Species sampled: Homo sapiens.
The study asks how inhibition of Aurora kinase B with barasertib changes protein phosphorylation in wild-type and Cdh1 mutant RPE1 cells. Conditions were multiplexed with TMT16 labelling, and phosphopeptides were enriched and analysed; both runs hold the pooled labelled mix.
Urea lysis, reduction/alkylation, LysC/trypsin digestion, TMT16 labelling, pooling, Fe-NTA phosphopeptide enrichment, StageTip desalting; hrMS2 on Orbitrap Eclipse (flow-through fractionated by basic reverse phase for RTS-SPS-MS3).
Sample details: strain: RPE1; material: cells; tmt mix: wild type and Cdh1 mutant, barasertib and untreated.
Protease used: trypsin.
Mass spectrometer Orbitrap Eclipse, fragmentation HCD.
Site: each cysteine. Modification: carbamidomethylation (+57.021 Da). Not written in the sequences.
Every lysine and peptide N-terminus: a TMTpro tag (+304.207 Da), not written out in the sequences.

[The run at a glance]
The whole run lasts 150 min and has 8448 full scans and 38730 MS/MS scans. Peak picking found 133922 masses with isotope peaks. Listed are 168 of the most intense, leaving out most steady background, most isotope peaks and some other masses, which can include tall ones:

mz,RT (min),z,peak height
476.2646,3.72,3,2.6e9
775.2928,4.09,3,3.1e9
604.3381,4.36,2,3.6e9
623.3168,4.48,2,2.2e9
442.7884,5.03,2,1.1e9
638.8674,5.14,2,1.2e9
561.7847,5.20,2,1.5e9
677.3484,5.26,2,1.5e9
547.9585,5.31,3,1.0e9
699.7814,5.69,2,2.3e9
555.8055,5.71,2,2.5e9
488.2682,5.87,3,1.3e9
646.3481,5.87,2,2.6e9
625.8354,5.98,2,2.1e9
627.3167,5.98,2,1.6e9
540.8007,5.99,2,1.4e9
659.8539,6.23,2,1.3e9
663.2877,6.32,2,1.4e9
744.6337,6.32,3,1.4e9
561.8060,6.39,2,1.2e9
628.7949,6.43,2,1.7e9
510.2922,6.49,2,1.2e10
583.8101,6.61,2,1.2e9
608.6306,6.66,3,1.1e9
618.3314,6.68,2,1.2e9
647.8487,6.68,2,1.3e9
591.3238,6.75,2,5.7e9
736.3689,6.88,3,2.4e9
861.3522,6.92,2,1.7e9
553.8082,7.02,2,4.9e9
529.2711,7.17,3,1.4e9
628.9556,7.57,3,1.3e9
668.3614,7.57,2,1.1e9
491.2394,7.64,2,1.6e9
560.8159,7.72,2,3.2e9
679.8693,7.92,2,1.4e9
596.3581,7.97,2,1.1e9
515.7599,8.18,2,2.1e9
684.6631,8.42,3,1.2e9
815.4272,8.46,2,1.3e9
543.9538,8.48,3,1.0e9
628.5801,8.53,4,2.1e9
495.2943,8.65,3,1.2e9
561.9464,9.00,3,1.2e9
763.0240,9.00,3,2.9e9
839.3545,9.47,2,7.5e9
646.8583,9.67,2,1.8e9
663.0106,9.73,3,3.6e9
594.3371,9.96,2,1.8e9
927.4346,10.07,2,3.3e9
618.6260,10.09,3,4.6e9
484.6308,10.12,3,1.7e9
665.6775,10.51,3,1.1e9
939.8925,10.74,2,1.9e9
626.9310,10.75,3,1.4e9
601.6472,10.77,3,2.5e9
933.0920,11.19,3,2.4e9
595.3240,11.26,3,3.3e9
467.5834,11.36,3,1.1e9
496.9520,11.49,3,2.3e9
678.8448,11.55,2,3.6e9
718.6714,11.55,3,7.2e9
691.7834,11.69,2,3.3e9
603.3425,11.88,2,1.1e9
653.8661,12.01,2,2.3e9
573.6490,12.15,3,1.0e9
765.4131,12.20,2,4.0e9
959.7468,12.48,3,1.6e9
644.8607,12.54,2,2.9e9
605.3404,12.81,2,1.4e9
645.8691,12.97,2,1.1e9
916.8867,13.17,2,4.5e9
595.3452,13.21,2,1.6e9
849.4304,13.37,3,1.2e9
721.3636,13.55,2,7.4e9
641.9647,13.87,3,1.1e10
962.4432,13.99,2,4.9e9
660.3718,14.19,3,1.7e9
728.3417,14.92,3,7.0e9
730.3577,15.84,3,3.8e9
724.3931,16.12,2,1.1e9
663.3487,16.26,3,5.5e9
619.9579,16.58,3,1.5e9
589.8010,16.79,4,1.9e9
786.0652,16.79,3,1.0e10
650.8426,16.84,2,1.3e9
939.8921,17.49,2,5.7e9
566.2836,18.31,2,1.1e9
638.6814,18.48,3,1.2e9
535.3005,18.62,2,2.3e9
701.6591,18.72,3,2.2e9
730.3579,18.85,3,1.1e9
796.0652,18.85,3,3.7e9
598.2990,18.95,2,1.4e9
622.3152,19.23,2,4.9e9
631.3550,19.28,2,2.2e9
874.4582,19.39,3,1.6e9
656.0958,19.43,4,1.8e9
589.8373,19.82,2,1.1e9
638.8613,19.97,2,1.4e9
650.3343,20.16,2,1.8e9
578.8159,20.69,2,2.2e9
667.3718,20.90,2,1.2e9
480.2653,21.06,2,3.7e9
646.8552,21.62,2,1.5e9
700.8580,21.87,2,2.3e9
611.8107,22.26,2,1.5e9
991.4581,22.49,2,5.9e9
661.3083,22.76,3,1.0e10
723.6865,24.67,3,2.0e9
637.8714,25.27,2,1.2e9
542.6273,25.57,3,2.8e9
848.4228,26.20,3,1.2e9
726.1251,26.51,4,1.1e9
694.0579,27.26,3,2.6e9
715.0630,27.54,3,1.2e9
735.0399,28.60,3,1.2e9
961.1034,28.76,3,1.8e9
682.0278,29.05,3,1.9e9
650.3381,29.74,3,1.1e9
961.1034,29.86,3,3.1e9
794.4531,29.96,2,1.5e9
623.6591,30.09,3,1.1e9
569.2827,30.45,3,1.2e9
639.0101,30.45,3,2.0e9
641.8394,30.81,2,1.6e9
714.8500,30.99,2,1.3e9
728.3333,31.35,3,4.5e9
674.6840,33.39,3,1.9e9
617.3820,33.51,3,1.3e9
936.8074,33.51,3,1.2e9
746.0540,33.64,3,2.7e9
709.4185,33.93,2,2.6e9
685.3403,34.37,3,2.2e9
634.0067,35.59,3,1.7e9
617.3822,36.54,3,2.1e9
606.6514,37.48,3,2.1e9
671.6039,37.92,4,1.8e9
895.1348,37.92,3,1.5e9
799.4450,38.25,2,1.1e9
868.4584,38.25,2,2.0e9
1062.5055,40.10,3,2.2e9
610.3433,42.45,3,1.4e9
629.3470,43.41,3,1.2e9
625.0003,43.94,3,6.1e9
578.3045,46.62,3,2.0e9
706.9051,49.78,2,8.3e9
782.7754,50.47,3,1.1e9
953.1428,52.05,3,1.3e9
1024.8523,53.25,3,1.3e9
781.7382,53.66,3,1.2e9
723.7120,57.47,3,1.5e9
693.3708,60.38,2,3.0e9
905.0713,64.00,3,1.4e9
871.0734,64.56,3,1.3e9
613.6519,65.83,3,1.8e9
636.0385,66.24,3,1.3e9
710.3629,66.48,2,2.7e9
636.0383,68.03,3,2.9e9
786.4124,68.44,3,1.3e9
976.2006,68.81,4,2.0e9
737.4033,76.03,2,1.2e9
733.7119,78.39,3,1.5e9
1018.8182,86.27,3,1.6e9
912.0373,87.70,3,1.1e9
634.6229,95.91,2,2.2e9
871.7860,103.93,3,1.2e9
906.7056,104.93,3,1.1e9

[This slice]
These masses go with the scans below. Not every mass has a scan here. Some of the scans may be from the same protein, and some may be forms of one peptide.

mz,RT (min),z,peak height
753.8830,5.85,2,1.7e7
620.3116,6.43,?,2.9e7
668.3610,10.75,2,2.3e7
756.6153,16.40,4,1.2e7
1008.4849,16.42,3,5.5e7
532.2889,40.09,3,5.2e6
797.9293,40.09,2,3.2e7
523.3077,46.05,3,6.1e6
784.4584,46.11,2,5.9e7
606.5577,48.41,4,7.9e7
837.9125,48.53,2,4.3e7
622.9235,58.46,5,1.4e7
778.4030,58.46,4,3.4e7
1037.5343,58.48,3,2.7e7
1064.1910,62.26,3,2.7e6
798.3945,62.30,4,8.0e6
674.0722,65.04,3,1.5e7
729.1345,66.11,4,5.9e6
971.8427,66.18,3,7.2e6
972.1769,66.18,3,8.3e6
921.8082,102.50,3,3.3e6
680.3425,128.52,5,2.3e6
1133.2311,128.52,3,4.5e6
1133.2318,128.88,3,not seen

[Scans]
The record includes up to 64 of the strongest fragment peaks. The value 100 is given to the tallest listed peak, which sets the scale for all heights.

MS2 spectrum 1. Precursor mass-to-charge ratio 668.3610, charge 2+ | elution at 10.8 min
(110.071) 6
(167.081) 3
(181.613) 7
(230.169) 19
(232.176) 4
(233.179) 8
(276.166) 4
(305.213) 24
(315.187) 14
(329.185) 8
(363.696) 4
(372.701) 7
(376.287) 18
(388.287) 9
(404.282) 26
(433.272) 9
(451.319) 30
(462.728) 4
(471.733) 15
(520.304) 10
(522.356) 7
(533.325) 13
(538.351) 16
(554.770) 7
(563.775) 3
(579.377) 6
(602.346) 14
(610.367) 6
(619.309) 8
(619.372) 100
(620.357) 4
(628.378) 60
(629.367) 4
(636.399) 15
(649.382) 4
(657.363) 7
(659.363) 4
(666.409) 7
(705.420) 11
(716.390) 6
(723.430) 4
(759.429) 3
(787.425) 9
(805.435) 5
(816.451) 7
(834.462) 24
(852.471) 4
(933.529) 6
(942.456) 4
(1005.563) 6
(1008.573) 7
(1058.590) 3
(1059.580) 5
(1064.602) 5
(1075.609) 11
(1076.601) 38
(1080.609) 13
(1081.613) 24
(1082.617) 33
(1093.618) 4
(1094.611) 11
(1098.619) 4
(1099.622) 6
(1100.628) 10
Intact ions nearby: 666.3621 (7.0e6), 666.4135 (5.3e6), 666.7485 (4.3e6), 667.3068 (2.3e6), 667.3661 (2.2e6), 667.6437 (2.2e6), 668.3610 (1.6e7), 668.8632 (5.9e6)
Candidate: VES(ph)GGAK - 99%
Source protein: Protein CASC3 (CASC3, O15234)
Peak assignments: 451.319 = y1 +K, 522.356 = y2 +A, 579.377 = y3 +G, 636.399 = y4 +G, 404.282 = b1 +V, 533.325 = b2 +E, 705.420 = y5-H3PO4, 834.462 = y6-H3PO4, 602.346 = b3-H3PO4, 716.390 = b5-H3PO4, 787.425 = b6-H3PO4, 376.287 = a1, 619.372 = parent-H3PO4++, 305.213 = cleaved tag

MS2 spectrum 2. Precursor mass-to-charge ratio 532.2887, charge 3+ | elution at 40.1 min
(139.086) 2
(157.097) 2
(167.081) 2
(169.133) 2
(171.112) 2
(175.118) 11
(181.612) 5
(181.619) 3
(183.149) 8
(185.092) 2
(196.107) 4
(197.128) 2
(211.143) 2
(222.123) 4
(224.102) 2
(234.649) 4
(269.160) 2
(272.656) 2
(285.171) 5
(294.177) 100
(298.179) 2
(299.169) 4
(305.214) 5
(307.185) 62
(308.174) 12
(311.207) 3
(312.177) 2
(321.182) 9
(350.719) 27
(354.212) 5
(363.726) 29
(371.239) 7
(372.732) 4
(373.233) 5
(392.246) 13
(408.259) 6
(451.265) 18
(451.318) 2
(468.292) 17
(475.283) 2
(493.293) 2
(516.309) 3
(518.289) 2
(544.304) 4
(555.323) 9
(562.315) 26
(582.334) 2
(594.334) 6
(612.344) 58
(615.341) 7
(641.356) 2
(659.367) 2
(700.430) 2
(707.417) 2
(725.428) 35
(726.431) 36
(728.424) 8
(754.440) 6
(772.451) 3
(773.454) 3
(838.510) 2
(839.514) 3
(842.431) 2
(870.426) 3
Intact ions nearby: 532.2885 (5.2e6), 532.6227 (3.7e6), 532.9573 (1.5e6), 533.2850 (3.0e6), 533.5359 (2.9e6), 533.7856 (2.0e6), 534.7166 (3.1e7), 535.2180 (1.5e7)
Candidate: STS(ph)PIIGSPPVR - 98%
Source protein: Protein PAT1 homolog 1 (PATL1, Q86TB9)
Peak assignments: 175.118 = y1 +R, 371.239 = y3 +PV, 468.292 = y4 +P, 234.649 = y4++, 555.323 = y5 +S, 612.344 = y6 +G, 725.428 = y7 +I, 838.510 = y8 +I, 392.246 = b1 +S, 493.293 = b2 +T, 870.426 = b5 +S(ph)PI, 354.212 = y3-NH3, 451.265 = y4-NH3, 269.160 = y5-H2O++, 594.334 = y6-H2O, 707.417 = y7-H2O, 475.283 = b2-H2O, 562.315 = b3-H3PO4, 659.367 = b4-H3PO4, 772.451 = b5-H3PO4, 842.431 = a5, 305.214 = cleaved tag

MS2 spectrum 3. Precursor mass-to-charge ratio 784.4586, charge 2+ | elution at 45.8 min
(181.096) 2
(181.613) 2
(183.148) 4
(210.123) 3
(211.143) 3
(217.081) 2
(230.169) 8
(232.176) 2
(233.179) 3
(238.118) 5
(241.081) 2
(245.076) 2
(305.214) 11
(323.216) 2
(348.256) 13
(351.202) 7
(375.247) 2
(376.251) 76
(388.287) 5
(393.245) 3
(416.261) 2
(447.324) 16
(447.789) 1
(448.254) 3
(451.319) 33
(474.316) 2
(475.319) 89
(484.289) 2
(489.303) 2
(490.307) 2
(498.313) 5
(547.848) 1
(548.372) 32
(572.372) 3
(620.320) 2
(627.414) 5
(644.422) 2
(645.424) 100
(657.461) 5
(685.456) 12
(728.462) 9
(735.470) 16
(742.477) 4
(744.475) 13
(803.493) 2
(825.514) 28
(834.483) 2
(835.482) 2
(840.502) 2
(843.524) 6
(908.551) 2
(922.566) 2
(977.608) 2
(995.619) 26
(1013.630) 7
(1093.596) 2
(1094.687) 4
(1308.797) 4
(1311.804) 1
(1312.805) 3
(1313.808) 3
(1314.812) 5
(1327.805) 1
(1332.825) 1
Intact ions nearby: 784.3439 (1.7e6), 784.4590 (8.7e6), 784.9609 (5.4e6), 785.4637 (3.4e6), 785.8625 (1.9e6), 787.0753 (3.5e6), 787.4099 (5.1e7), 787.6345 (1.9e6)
Candidate: AVPIGT(ph)PPK - 99%
Source protein: Protein PAT1 homolog 1 (PATL1, Q86TB9)
Peak assignments: 451.319 = y1 +K, 548.372 = y2 +P, 645.424 = y3 +P, 1093.596 = y7, 376.251 = b1 +A, 475.319 = b2 +V, 572.372 = b3 +P, 685.456 = b4 +I, 742.477 = b5 +G, 627.414 = y3-H2O, 728.462 = y4-H3PO4, 393.245 = y5-H3PO4++, 995.619 = y7-H3PO4, 498.313 = y7-H3PO4++, 1094.687 = y8-H3PO4, 547.848 = y8-H3PO4++, 825.514 = b6-H3PO4, 922.566 = b7-H3PO4, 348.256 = a1, 447.324 = a2, 657.461 = a4, 735.470 = parent-H3PO4++, 183.148 = internal PI-CO, 211.143 = internal PI, 305.214 = cleaved tag

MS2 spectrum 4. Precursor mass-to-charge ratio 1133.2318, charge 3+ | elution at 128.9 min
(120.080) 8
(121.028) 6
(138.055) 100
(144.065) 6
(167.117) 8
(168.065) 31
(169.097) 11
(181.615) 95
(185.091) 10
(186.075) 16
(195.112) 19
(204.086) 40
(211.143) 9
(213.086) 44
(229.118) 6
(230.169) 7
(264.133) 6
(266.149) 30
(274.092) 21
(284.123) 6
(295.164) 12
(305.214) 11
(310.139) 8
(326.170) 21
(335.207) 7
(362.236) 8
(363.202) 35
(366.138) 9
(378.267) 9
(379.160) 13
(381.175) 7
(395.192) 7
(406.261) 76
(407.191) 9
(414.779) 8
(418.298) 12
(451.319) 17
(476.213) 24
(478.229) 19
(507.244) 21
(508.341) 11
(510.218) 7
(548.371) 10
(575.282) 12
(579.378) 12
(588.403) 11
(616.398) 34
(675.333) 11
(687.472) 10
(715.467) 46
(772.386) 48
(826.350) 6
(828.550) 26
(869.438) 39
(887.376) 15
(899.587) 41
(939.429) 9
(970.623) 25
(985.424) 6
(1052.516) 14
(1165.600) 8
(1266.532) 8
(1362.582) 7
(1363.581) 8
Candidate: TPLVLAAPPPDS(ph)PPAEDVYDVPPPAPDLY - 70% / TPLVLAAPPPDSPPAEDVY(ph)DVPPPAPDLY - 15%
Source protein: Breast cancer anti-estrogen resistance protein 1 (BCAR1, P56945)
Peak assignments for the first candidate: 295.164 = y2 +LY, 507.244 = y4 +PD, 675.333 = y6 +PA, 772.386 = y7 +P, 869.438 = y8 +P, 406.261 = b1 +T, 616.398 = b3 +PL, 715.467 = b4 +V, 828.550 = b5 +L, 899.587 = b6 +A, 970.623 = b7 +A, 378.267 = a1, 588.403 = a3, 687.472 = a4, 266.149 = internal APP, 284.123 = internal APD, 310.139 = internal PPD, 326.170 = internal PDL, 363.202 = internal APPP, 381.175 = internal PAPD, 395.192 = internal PPAE, 407.191 = internal PPPD, 478.229 = internal PPAPD, 510.218 = internal PPAED, 575.282 = internal PPPAPD, 305.214 = cleaved tag

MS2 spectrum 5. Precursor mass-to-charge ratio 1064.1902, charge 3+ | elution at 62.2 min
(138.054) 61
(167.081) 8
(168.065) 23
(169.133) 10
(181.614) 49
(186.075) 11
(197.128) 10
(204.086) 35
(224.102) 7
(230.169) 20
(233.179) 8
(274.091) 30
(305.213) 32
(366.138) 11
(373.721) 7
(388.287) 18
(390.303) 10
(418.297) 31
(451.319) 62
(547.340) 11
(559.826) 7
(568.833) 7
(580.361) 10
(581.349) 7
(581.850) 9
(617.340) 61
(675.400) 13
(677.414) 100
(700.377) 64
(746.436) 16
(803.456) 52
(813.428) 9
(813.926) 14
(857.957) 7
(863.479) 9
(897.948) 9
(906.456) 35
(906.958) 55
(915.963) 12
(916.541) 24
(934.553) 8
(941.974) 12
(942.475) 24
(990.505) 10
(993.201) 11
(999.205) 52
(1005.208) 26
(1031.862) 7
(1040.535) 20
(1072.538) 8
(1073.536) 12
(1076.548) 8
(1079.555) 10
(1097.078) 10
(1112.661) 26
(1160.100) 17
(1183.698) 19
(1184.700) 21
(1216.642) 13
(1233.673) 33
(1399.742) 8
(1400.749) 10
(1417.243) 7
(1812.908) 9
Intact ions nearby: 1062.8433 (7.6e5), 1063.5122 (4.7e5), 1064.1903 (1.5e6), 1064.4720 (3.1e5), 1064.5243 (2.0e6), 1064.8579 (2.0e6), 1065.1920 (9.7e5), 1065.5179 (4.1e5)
Candidate: LEQTSVRDPS(ph)PEADAPVLGS(ph)PEK - 99%
Source protein: Protein CASC3 (CASC3, O15234)
Peak assignments: 451.319 = y1 +K, 580.361 = y2 +E, 677.414 = y3 +P, 418.297 = b1 +L, 547.340 = b2 +E, 675.400 = b3 +Q, 863.479 = b5 +TS, 559.826 = b7++ +VR, 1233.673 = b8 +D, 617.340 = b8++, 746.436 = y4-H3PO4, 373.721 = y4-H3PO4++, 803.456 = y5-H3PO4, 916.541 = y6-H3PO4, 1112.661 = y8-H3PO4, 1183.698 = y9-H3PO4, 1216.642 = b8-NH3, 1399.742 = b10-H3PO4, 700.377 = b10-H3PO4++, 813.428 = b12-H3PO4++, 906.456 = b14-H3PO4++, 941.974 = b15-H3PO4++, 990.505 = b16-H3PO4++, 390.303 = a1, 169.133 = internal PV-CO, 197.128 = internal PV, 305.213 = cleaved tag, 813.926 = b12-H3PO4++ 13C, 906.958 = b14-H3PO4++ 13C, 942.475 = b15-H3PO4++ 13C, 1184.700 = y9-H3PO4 13C, 1400.749 = b10-H3PO4 13C

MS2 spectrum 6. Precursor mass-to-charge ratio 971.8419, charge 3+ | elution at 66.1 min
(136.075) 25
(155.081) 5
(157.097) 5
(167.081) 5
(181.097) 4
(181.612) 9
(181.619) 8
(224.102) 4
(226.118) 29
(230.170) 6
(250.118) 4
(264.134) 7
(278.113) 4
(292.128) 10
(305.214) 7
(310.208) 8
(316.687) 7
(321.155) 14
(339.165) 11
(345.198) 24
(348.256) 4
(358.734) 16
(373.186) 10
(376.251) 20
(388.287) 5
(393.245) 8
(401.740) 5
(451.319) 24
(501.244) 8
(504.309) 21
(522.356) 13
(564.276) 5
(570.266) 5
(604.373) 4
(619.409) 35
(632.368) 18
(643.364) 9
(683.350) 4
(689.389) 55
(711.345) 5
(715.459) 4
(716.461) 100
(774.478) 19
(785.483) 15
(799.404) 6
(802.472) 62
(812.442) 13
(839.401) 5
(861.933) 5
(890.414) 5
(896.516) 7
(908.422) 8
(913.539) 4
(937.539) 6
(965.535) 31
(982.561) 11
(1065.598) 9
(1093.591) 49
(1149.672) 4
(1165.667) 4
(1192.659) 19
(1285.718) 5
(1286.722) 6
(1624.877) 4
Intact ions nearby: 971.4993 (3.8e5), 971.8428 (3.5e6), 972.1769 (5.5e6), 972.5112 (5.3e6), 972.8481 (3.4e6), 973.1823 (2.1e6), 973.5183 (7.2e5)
Candidate: AQQGLYQVPGPSPQFQS(ph)PPAK - 99%
Source protein: Breast cancer anti-estrogen resistance protein 1 (BCAR1, P56945)
Peak assignments: 451.319 = y1 +K, 522.356 = y2 +A, 619.409 = y3 +P, 310.208 = y3++, 716.461 = y4 +P, 358.734 = y4++, 376.251 = b1 +A, 504.309 = b2 +Q, 632.368 = b3 +Q, 689.389 = b4 +G, 802.472 = b5 +L, 965.535 = b6 +Y, 1093.591 = b7 +Q, 1192.659 = b8 +V, 785.483 = y5-H3PO4, 393.245 = y5-H3PO4++, 913.539 = y6-H3PO4, 1285.718 = y9-H3PO4, 643.364 = y9-H3PO4++, 683.350 = y9-H2O++, 812.442 = y13-H3PO4++, 348.256 = a1, 604.373 = a3, 774.478 = a5, 937.539 = a6, 1065.598 = a7, 155.081 = internal PG, 226.118 = internal PQ, 264.134 = internal YQ-CO, 292.128 = internal YQ, 339.165 = internal PGPS, 373.186 = internal PQF, 501.244 = internal PQFQ, 564.276 = internal PGPSPQ, 136.075 = imm(Y), 305.214 = cleaved tag, 1286.722 = y9-H3PO4 13C

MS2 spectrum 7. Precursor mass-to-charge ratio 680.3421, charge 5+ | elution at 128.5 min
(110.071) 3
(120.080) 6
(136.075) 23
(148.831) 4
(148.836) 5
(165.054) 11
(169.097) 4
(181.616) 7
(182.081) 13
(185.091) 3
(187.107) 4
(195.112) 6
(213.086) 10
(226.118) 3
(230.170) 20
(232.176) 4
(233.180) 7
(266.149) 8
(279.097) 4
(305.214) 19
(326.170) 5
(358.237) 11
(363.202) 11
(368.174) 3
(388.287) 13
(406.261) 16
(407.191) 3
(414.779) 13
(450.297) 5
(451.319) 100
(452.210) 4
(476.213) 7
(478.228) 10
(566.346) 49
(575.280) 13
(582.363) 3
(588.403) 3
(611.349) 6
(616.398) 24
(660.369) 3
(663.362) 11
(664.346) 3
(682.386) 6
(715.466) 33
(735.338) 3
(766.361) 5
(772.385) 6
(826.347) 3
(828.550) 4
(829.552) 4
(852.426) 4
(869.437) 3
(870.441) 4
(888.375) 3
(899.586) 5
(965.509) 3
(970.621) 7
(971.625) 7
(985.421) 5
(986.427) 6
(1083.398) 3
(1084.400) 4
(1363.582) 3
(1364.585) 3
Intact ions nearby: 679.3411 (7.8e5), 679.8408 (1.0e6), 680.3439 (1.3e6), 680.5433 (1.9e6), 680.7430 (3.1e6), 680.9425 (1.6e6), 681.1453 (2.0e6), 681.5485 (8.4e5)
Candidate: TPLVLAAPPPDS(ph)PPAEDVYDVPPPAPDLY - 60% / TPLVLAAPPPDSPPAEDVY(ph)DVPPPAPDLY - 30%
Source protein: Breast cancer anti-estrogen resistance protein 1 (BCAR1, P56945)
Peak assignments for the first candidate: 182.081 = y1 +Y, 772.385 = y7, 869.437 = y8 +P, 406.261 = b1 +T, 616.398 = b3 +PL, 715.466 = b4 +V, 828.550 = b5 +L, 899.586 = b6 +A, 970.621 = b7 +A, 588.403 = a3, 266.149 = internal APP, 326.170 = internal PDL, 363.202 = internal APPP, 407.191 = internal PPPD, 478.228 = internal PPAPD, 575.280 = internal PPPAPD, 136.075 = imm(Y), 305.214 = cleaved tag, 829.552 = b5 13C, 971.625 = b7 13C

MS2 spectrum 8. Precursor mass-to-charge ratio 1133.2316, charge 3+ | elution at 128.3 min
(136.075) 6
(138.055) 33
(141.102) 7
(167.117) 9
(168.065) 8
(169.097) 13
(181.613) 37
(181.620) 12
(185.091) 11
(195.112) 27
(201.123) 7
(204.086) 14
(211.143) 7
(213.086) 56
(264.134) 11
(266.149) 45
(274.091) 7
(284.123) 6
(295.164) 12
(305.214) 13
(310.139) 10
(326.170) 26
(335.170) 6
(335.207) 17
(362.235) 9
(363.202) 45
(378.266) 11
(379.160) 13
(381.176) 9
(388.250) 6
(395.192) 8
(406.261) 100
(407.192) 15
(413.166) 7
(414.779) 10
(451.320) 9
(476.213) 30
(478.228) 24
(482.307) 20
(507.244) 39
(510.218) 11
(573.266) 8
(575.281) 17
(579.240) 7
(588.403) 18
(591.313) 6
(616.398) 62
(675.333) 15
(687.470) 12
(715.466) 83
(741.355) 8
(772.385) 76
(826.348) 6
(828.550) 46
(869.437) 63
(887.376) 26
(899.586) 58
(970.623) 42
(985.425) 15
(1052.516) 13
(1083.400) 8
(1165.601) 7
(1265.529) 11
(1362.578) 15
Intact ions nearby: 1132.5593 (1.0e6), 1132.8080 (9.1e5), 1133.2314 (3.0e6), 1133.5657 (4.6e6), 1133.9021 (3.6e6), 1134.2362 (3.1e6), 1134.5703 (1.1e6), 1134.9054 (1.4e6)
Candidate: TPLVLAAPPPDS(ph)PPAEDVYDVPPPAPDLY - 80% / TPLVLAAPPPDSPPAEDVY(ph)DVPPPAPDLY - 5%
Source protein: Breast cancer anti-estrogen resistance protein 1 (BCAR1, P56945)
Peak assignments for the first candidate: 295.164 = y2 +LY, 507.244 = y4 +PD, 675.333 = y6 +PA, 772.385 = y7 +P, 869.437 = y8 +P, 406.261 = b1 +T, 616.398 = b3 +PL, 715.466 = b4 +V, 828.550 = b5 +L, 899.586 = b6 +A, 970.623 = b7 +A, 378.266 = a1, 588.403 = a3, 687.470 = a4, 141.102 = internal AP-CO, 167.117 = internal PP-CO, 169.097 = internal AP, 185.091 = internal PD-CO, 195.112 = internal PP, 211.143 = internal PL, 213.086 = internal PD, 266.149 = internal APP, 284.123 = internal APD, 310.139 = internal PPD, 326.170 = internal PDL, 363.202 = internal APPP, 381.176 = internal PAPD, 395.192 = internal PPAE, 407.192 = internal PPPD, 413.166 = internal PAED, 478.228 = internal PPAPD, 510.218 = internal PPAED, 575.281 = internal PPPAPD, 591.313 = internal PPAPDL, 136.075 = imm(Y), 305.214 = cleaved tag

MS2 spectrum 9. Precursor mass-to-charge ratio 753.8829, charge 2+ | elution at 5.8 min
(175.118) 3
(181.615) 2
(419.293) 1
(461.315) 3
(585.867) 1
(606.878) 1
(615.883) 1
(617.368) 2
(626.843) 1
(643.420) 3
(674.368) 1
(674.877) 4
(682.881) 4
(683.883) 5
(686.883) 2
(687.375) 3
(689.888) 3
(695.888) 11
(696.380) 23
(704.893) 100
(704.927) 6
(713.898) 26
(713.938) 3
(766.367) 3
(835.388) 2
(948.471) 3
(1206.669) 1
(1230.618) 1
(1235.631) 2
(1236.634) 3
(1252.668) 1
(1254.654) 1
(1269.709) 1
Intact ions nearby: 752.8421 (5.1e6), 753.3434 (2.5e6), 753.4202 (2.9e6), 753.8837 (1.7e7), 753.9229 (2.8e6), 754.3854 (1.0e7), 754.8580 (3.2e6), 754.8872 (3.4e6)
Candidate: RLS(ph)ASSTGSTR - 85% / anything else - 15%
Source protein: Breast cancer anti-estrogen resistance protein 1 (BCAR1, P56945)
Peak assignments: 175.118 = y1 +R, 766.367 = y8, 461.315 = b1 +R, 835.388 = y9-H3PO4, 948.471 = y10-H3PO4, 643.420 = b3-H3PO4, 704.893 = parent-H3PO4++

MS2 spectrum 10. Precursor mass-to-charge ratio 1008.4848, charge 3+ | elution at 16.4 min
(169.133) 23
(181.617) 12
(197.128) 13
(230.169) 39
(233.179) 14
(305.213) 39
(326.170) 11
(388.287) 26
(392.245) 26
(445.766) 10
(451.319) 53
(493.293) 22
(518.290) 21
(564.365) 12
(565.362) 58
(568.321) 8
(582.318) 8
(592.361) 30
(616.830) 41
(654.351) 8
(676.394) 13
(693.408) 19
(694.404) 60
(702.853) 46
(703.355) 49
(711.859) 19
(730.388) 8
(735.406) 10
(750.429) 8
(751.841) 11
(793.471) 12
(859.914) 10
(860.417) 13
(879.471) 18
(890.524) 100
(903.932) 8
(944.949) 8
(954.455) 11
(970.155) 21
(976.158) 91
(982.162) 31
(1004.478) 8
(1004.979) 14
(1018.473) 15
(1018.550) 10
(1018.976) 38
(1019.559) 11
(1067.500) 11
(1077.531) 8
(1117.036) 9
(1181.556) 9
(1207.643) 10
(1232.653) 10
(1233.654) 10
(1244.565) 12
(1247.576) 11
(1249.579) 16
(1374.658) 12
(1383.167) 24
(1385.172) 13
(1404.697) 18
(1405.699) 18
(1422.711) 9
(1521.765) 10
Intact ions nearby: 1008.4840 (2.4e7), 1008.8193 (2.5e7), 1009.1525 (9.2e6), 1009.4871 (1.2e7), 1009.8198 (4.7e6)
Candidate: STVTGERQS(ph)GDGQESTEPVENK - 99%
Source protein: Protein CASC3 (CASC3, O15234)
Peak assignments: 451.319 = y1 +K, 565.362 = y2 +N, 694.404 = y3 +E, 793.471 = y4 +V, 890.524 = y5 +P, 445.766 = y5++, 1019.559 = y6 +E, 1207.643 = y8 +ST, 1521.765 = y11 +GQE, 392.245 = b1 +S, 493.293 = b2 +T, 592.361 = b3 +V, 693.408 = b4 +T, 750.429 = b5 +G, 879.471 = b6 +E, 518.290 = b7++ +R, 582.318 = b8++ +Q, 751.841 = b11++ +S(ph)GD, 676.394 = y3-H2O, 1117.036 = y18-H3PO4++, 1018.550 = b7-NH3, 1232.653 = b9-H3PO4, 616.830 = b9-H3PO4++, 1404.697 = b11-H3PO4, 702.853 = b11-H3PO4++, 859.914 = b14-H3PO4++, 1018.473 = b17-H3PO4++, 564.365 = a3, 169.133 = internal PV-CO, 197.128 = internal PV, 326.170 = internal EPV, 305.213 = cleaved tag, 703.355 = b11-H3PO4++ 13C, 860.417 = b14-H3PO4++ 13C, 1233.654 = b9-H3PO4 13C, 1405.699 = b11-H3PO4 13C

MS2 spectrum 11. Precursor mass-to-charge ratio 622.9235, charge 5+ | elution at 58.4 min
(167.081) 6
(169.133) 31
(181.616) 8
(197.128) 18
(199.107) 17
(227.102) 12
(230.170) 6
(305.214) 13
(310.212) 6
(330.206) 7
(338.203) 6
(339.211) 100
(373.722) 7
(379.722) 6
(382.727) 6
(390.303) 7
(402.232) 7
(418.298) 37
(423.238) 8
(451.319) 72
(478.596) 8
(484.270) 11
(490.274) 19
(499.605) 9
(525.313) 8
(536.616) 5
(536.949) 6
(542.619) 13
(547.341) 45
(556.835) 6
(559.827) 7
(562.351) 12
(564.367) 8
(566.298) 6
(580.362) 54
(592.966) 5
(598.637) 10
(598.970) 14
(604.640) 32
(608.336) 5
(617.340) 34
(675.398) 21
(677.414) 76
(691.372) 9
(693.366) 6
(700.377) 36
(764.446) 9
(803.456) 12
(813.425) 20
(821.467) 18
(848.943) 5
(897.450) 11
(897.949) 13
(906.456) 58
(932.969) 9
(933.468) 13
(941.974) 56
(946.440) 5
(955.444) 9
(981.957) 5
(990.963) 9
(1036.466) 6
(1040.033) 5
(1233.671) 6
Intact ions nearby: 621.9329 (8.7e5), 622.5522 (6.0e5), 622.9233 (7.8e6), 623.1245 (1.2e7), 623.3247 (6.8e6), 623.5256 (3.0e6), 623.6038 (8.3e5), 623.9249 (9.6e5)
Against scan 5, the neutral mass is about 79.97 Da lighter. Recurring here: scan 5's b2, b3, b7++, b8, b8++, y1, y2 and y3.
Candidate: LEQTSVRDPS(ph)PEADAPVLGSPEK - 95%
Source protein: Protein CASC3 (CASC3, O15234)
Peak assignments: 451.319 = y1 +K, 580.362 = y2 +E, 677.414 = y3 +P, 339.211 = y3++, 764.446 = y4 +S, 382.727 = y4++, 821.467 = y5 +G, 418.298 = b1 +L, 547.341 = b2 +E, 675.398 = b3 +Q, 559.827 = b7++, 1233.671 = b8 +D, 617.340 = b8++, 955.444 = b14++, 990.963 = b15++ +A, 562.351 = y2-H2O, 330.206 = y3-H2O++, 373.722 = y4-H2O++, 803.456 = y5-H2O, 402.232 = y5-H2O++, 556.835 = y8-H2O++, 608.336 = b8-H2O++, 700.377 = b10-H3PO4++, 813.425 = b12-H3PO4++, 848.943 = b13-H3PO4++, 906.456 = b14-H3PO4++, 946.440 = b14-H2O++, 941.974 = b15-H3PO4++, 981.957 = b15-H2O++, 1040.033 = b17-H3PO4++, 390.303 = a1, 169.133 = internal PV-CO, 197.128 = internal PV, 199.107 = internal PE-CO, 227.102 = internal PE, 310.212 = internal PVL, 305.214 = cleaved tag

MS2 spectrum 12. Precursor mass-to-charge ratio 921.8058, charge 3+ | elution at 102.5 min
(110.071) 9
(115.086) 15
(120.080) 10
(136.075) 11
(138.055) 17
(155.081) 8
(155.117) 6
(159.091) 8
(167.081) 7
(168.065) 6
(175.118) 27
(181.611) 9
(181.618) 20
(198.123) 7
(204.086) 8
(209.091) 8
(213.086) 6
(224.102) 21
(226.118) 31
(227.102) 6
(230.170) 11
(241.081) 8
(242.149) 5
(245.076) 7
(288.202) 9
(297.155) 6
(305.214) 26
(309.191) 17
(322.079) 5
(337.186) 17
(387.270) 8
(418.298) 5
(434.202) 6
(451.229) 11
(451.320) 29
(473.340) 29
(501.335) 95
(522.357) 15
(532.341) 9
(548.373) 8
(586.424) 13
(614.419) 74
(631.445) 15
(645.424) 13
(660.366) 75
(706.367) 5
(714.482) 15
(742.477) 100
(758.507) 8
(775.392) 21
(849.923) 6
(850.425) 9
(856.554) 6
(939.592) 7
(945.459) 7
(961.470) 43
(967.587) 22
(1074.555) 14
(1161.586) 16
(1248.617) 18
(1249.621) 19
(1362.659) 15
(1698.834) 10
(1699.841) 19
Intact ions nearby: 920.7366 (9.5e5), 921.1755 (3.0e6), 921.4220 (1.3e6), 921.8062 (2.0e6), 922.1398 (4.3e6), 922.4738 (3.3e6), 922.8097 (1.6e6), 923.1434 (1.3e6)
Candidate: PVLQPQPGS(ph)LNSSIWDGSEVLR - 99%
Source protein: Protein PAT1 homolog 1 (PATL1, Q86TB9)
Peak assignments: 175.118 = y1 +R, 288.202 = y2 +L, 387.270 = y3 +V, 660.366 = y6 +GSE, 775.392 = y7 +D, 961.470 = y8 +W, 1074.555 = y9 +I, 1161.586 = y10 +S, 1248.617 = y11 +S, 1362.659 = y12 +N, 501.335 = b2 +PV, 614.419 = b3 +L, 742.477 = b4 +Q, 967.587 = b6 +PQ, 1698.834 = y16-H3PO4, 849.923 = y16-H3PO4++, 473.340 = a2, 586.424 = a3, 714.482 = a4, 939.592 = a6, 155.081 = internal PG, 198.123 = internal QP-CO, 226.118 = internal QP, 242.149 = internal LQ, 322.079 = internal PGS(ph), 451.229 = internal QPQP, 159.091 = imm(W), 305.214 = cleaved tag, 850.425 = y16-H3PO4++ 13C, 1249.621 = y11 13C, 1699.841 = y16-H3PO4 13C

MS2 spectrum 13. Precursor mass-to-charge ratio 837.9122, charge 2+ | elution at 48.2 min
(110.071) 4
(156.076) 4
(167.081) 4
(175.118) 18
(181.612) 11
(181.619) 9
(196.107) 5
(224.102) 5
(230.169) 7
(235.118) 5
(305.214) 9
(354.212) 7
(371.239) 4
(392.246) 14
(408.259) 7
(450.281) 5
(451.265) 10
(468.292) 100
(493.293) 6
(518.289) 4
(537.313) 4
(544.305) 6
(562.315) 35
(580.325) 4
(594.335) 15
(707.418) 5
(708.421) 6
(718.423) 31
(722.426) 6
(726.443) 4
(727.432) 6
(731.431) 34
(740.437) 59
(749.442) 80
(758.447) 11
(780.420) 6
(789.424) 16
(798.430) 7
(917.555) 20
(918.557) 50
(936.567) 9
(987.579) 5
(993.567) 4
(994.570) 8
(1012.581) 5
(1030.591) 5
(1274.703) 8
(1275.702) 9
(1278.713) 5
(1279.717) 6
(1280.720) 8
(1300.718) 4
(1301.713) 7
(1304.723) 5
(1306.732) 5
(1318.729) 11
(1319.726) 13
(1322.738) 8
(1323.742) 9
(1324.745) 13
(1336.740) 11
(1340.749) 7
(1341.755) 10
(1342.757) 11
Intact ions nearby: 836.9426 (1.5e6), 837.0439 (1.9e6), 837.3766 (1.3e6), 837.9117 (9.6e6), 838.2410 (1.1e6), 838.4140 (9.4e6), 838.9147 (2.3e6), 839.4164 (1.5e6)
Relative to scan 2, this peptide measures about 79.97 Da heavier. The peaks in common include that scan's b1, b2, y1, y3 and y4.
Candidate: STS(ph)PIIGS(ph)PPVR - 99%
Source protein: Protein PAT1 homolog 1 (PATL1, Q86TB9)
Peak assignments: 175.118 = y1 +R, 371.239 = y3 +PV, 468.292 = y4 +P, 392.246 = b1 +S, 493.293 = b2 +T, 354.212 = y3-NH3, 450.281 = y4-H2O, 451.265 = y4-NH3, 537.313 = y5-H3PO4, 594.335 = y6-H3PO4, 707.418 = y7-H3PO4, 917.555 = y9-H3PO4, 562.315 = b3-H3PO4, 305.214 = cleaved tag

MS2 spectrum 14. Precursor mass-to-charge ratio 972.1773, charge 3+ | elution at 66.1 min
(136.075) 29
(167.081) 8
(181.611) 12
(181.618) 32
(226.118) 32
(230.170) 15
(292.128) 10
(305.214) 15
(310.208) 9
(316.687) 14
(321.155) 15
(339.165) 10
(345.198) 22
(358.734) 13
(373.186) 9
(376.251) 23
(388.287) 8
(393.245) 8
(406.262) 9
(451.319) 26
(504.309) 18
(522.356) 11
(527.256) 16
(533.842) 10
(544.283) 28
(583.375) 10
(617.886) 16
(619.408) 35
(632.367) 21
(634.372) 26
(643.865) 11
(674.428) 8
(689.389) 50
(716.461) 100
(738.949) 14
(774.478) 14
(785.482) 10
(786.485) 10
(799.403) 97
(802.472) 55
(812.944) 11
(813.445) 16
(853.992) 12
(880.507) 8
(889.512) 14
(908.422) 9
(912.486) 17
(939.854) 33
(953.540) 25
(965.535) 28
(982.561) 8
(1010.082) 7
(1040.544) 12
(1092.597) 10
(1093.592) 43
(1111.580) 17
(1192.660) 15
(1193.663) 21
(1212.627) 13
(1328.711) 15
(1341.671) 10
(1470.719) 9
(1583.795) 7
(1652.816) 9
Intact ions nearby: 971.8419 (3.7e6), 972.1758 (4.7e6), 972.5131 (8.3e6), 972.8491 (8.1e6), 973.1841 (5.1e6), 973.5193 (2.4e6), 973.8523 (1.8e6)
Candidate: AQQGLYQVPGPSPQFQS(ph)PPAK as its M+1 isotope - 98%
Source protein: Breast cancer anti-estrogen resistance protein 1 (BCAR1, P56945)
Peak assignments: 451.319 = y1 +K, 522.356 = y2 +A, 619.408 = y3 +P, 310.208 = y3++, 716.461 = y4 +P, 358.734 = y4++, 1470.719 = y10, 376.251 = b1 +A, 504.309 = b2 +Q, 632.367 = b3 +Q, 689.389 = b4 +G, 802.472 = b5 +L, 965.535 = b6 +Y, 1093.592 = b7 +Q, 1192.660 = b8 +V, 785.482 = y5-H3PO4, 393.245 = y5-H3PO4++, 1092.597 = y18-H3PO4++, 774.478 = a5, 226.118 = internal PQ, 292.128 = internal YQ, 339.165 = internal PGPS, 373.186 = internal PQF, 136.075 = imm(Y), 305.214 = cleaved tag, 786.485 = y5-H3PO4 13C, 1193.663 = b8 13C

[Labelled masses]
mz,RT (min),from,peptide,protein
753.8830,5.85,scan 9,RLS(ph)ASSTGSTR,BCAR1
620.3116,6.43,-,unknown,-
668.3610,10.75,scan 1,VES(ph)GGAK,CASC3
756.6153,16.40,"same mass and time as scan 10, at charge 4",STVTGERQS(ph)GDGQESTEPVENK,CASC3
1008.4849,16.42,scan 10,STVTGERQS(ph)GDGQESTEPVENK,CASC3
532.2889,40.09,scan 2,STS(ph)PIIGSPPVR,PATL1
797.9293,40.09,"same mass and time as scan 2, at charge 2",STS(ph)PIIGSPPVR,PATL1
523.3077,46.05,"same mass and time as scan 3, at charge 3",AVPIGT(ph)PPK,PATL1
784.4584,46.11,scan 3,AVPIGT(ph)PPK,PATL1
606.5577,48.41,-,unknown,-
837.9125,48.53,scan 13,STS(ph)PIIGS(ph)PPVR,PATL1
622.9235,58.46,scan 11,LEQTSVRDPS(ph)PEADAPVLGSPEK,CASC3
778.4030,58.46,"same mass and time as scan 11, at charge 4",LEQTSVRDPS(ph)PEADAPVLGSPEK,CASC3
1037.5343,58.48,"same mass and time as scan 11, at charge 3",LEQTSVRDPS(ph)PEADAPVLGSPEK,CASC3
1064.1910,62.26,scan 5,LEQTSVRDPS(ph)PEADAPVLGS(ph)PEK,CASC3
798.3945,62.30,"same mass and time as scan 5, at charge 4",LEQTSVRDPS(ph)PEADAPVLGS(ph)PEK,CASC3
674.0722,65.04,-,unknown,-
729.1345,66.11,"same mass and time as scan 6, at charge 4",AQQGLYQVPGPSPQFQS(ph)PPAK,BCAR1
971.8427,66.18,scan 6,AQQGLYQVPGPSPQFQS(ph)PPAK,BCAR1
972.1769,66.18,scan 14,AQQGLYQVPGPSPQFQS(ph)PPAK as its M+1 isotope,BCAR1
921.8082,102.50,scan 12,PVLQPQPGS(ph)LNSSIWDGSEVLR,PATL1
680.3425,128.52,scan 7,TPLVLAAPPPDS(ph)PPAEDVYDVPPPAPDLY (site uncertain),BCAR1
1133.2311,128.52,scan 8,TPLVLAAPPPDS(ph)PPAEDVYDVPPPAPDLY (site uncertain),BCAR1
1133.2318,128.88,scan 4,TPLVLAAPPPDS(ph)PPAEDVYDVPPPAPDLY (site uncertain),BCAR1

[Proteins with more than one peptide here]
- Scans 1, 5, 10 and 11: 3 peptides of Protein CASC3 (CASC3, O15234). These scans cover residues 64-70, 140-161 and 354-376 of its 703 residues.
- Scans 2, 3, 12 and 13: 3 peptides of Protein PAT1 homolog 1 (PATL1, Q86TB9). These scans cover residues 112-133 and 177-197 of its 770 residues.
- Scans 4, 6, 7, 8, 9 and 14: 3 peptides of Breast cancer anti-estrogen resistance protein 1 (BCAR1, P56945). These scans cover residues 123-143, 344-372 and 426-436 of its 870 residues.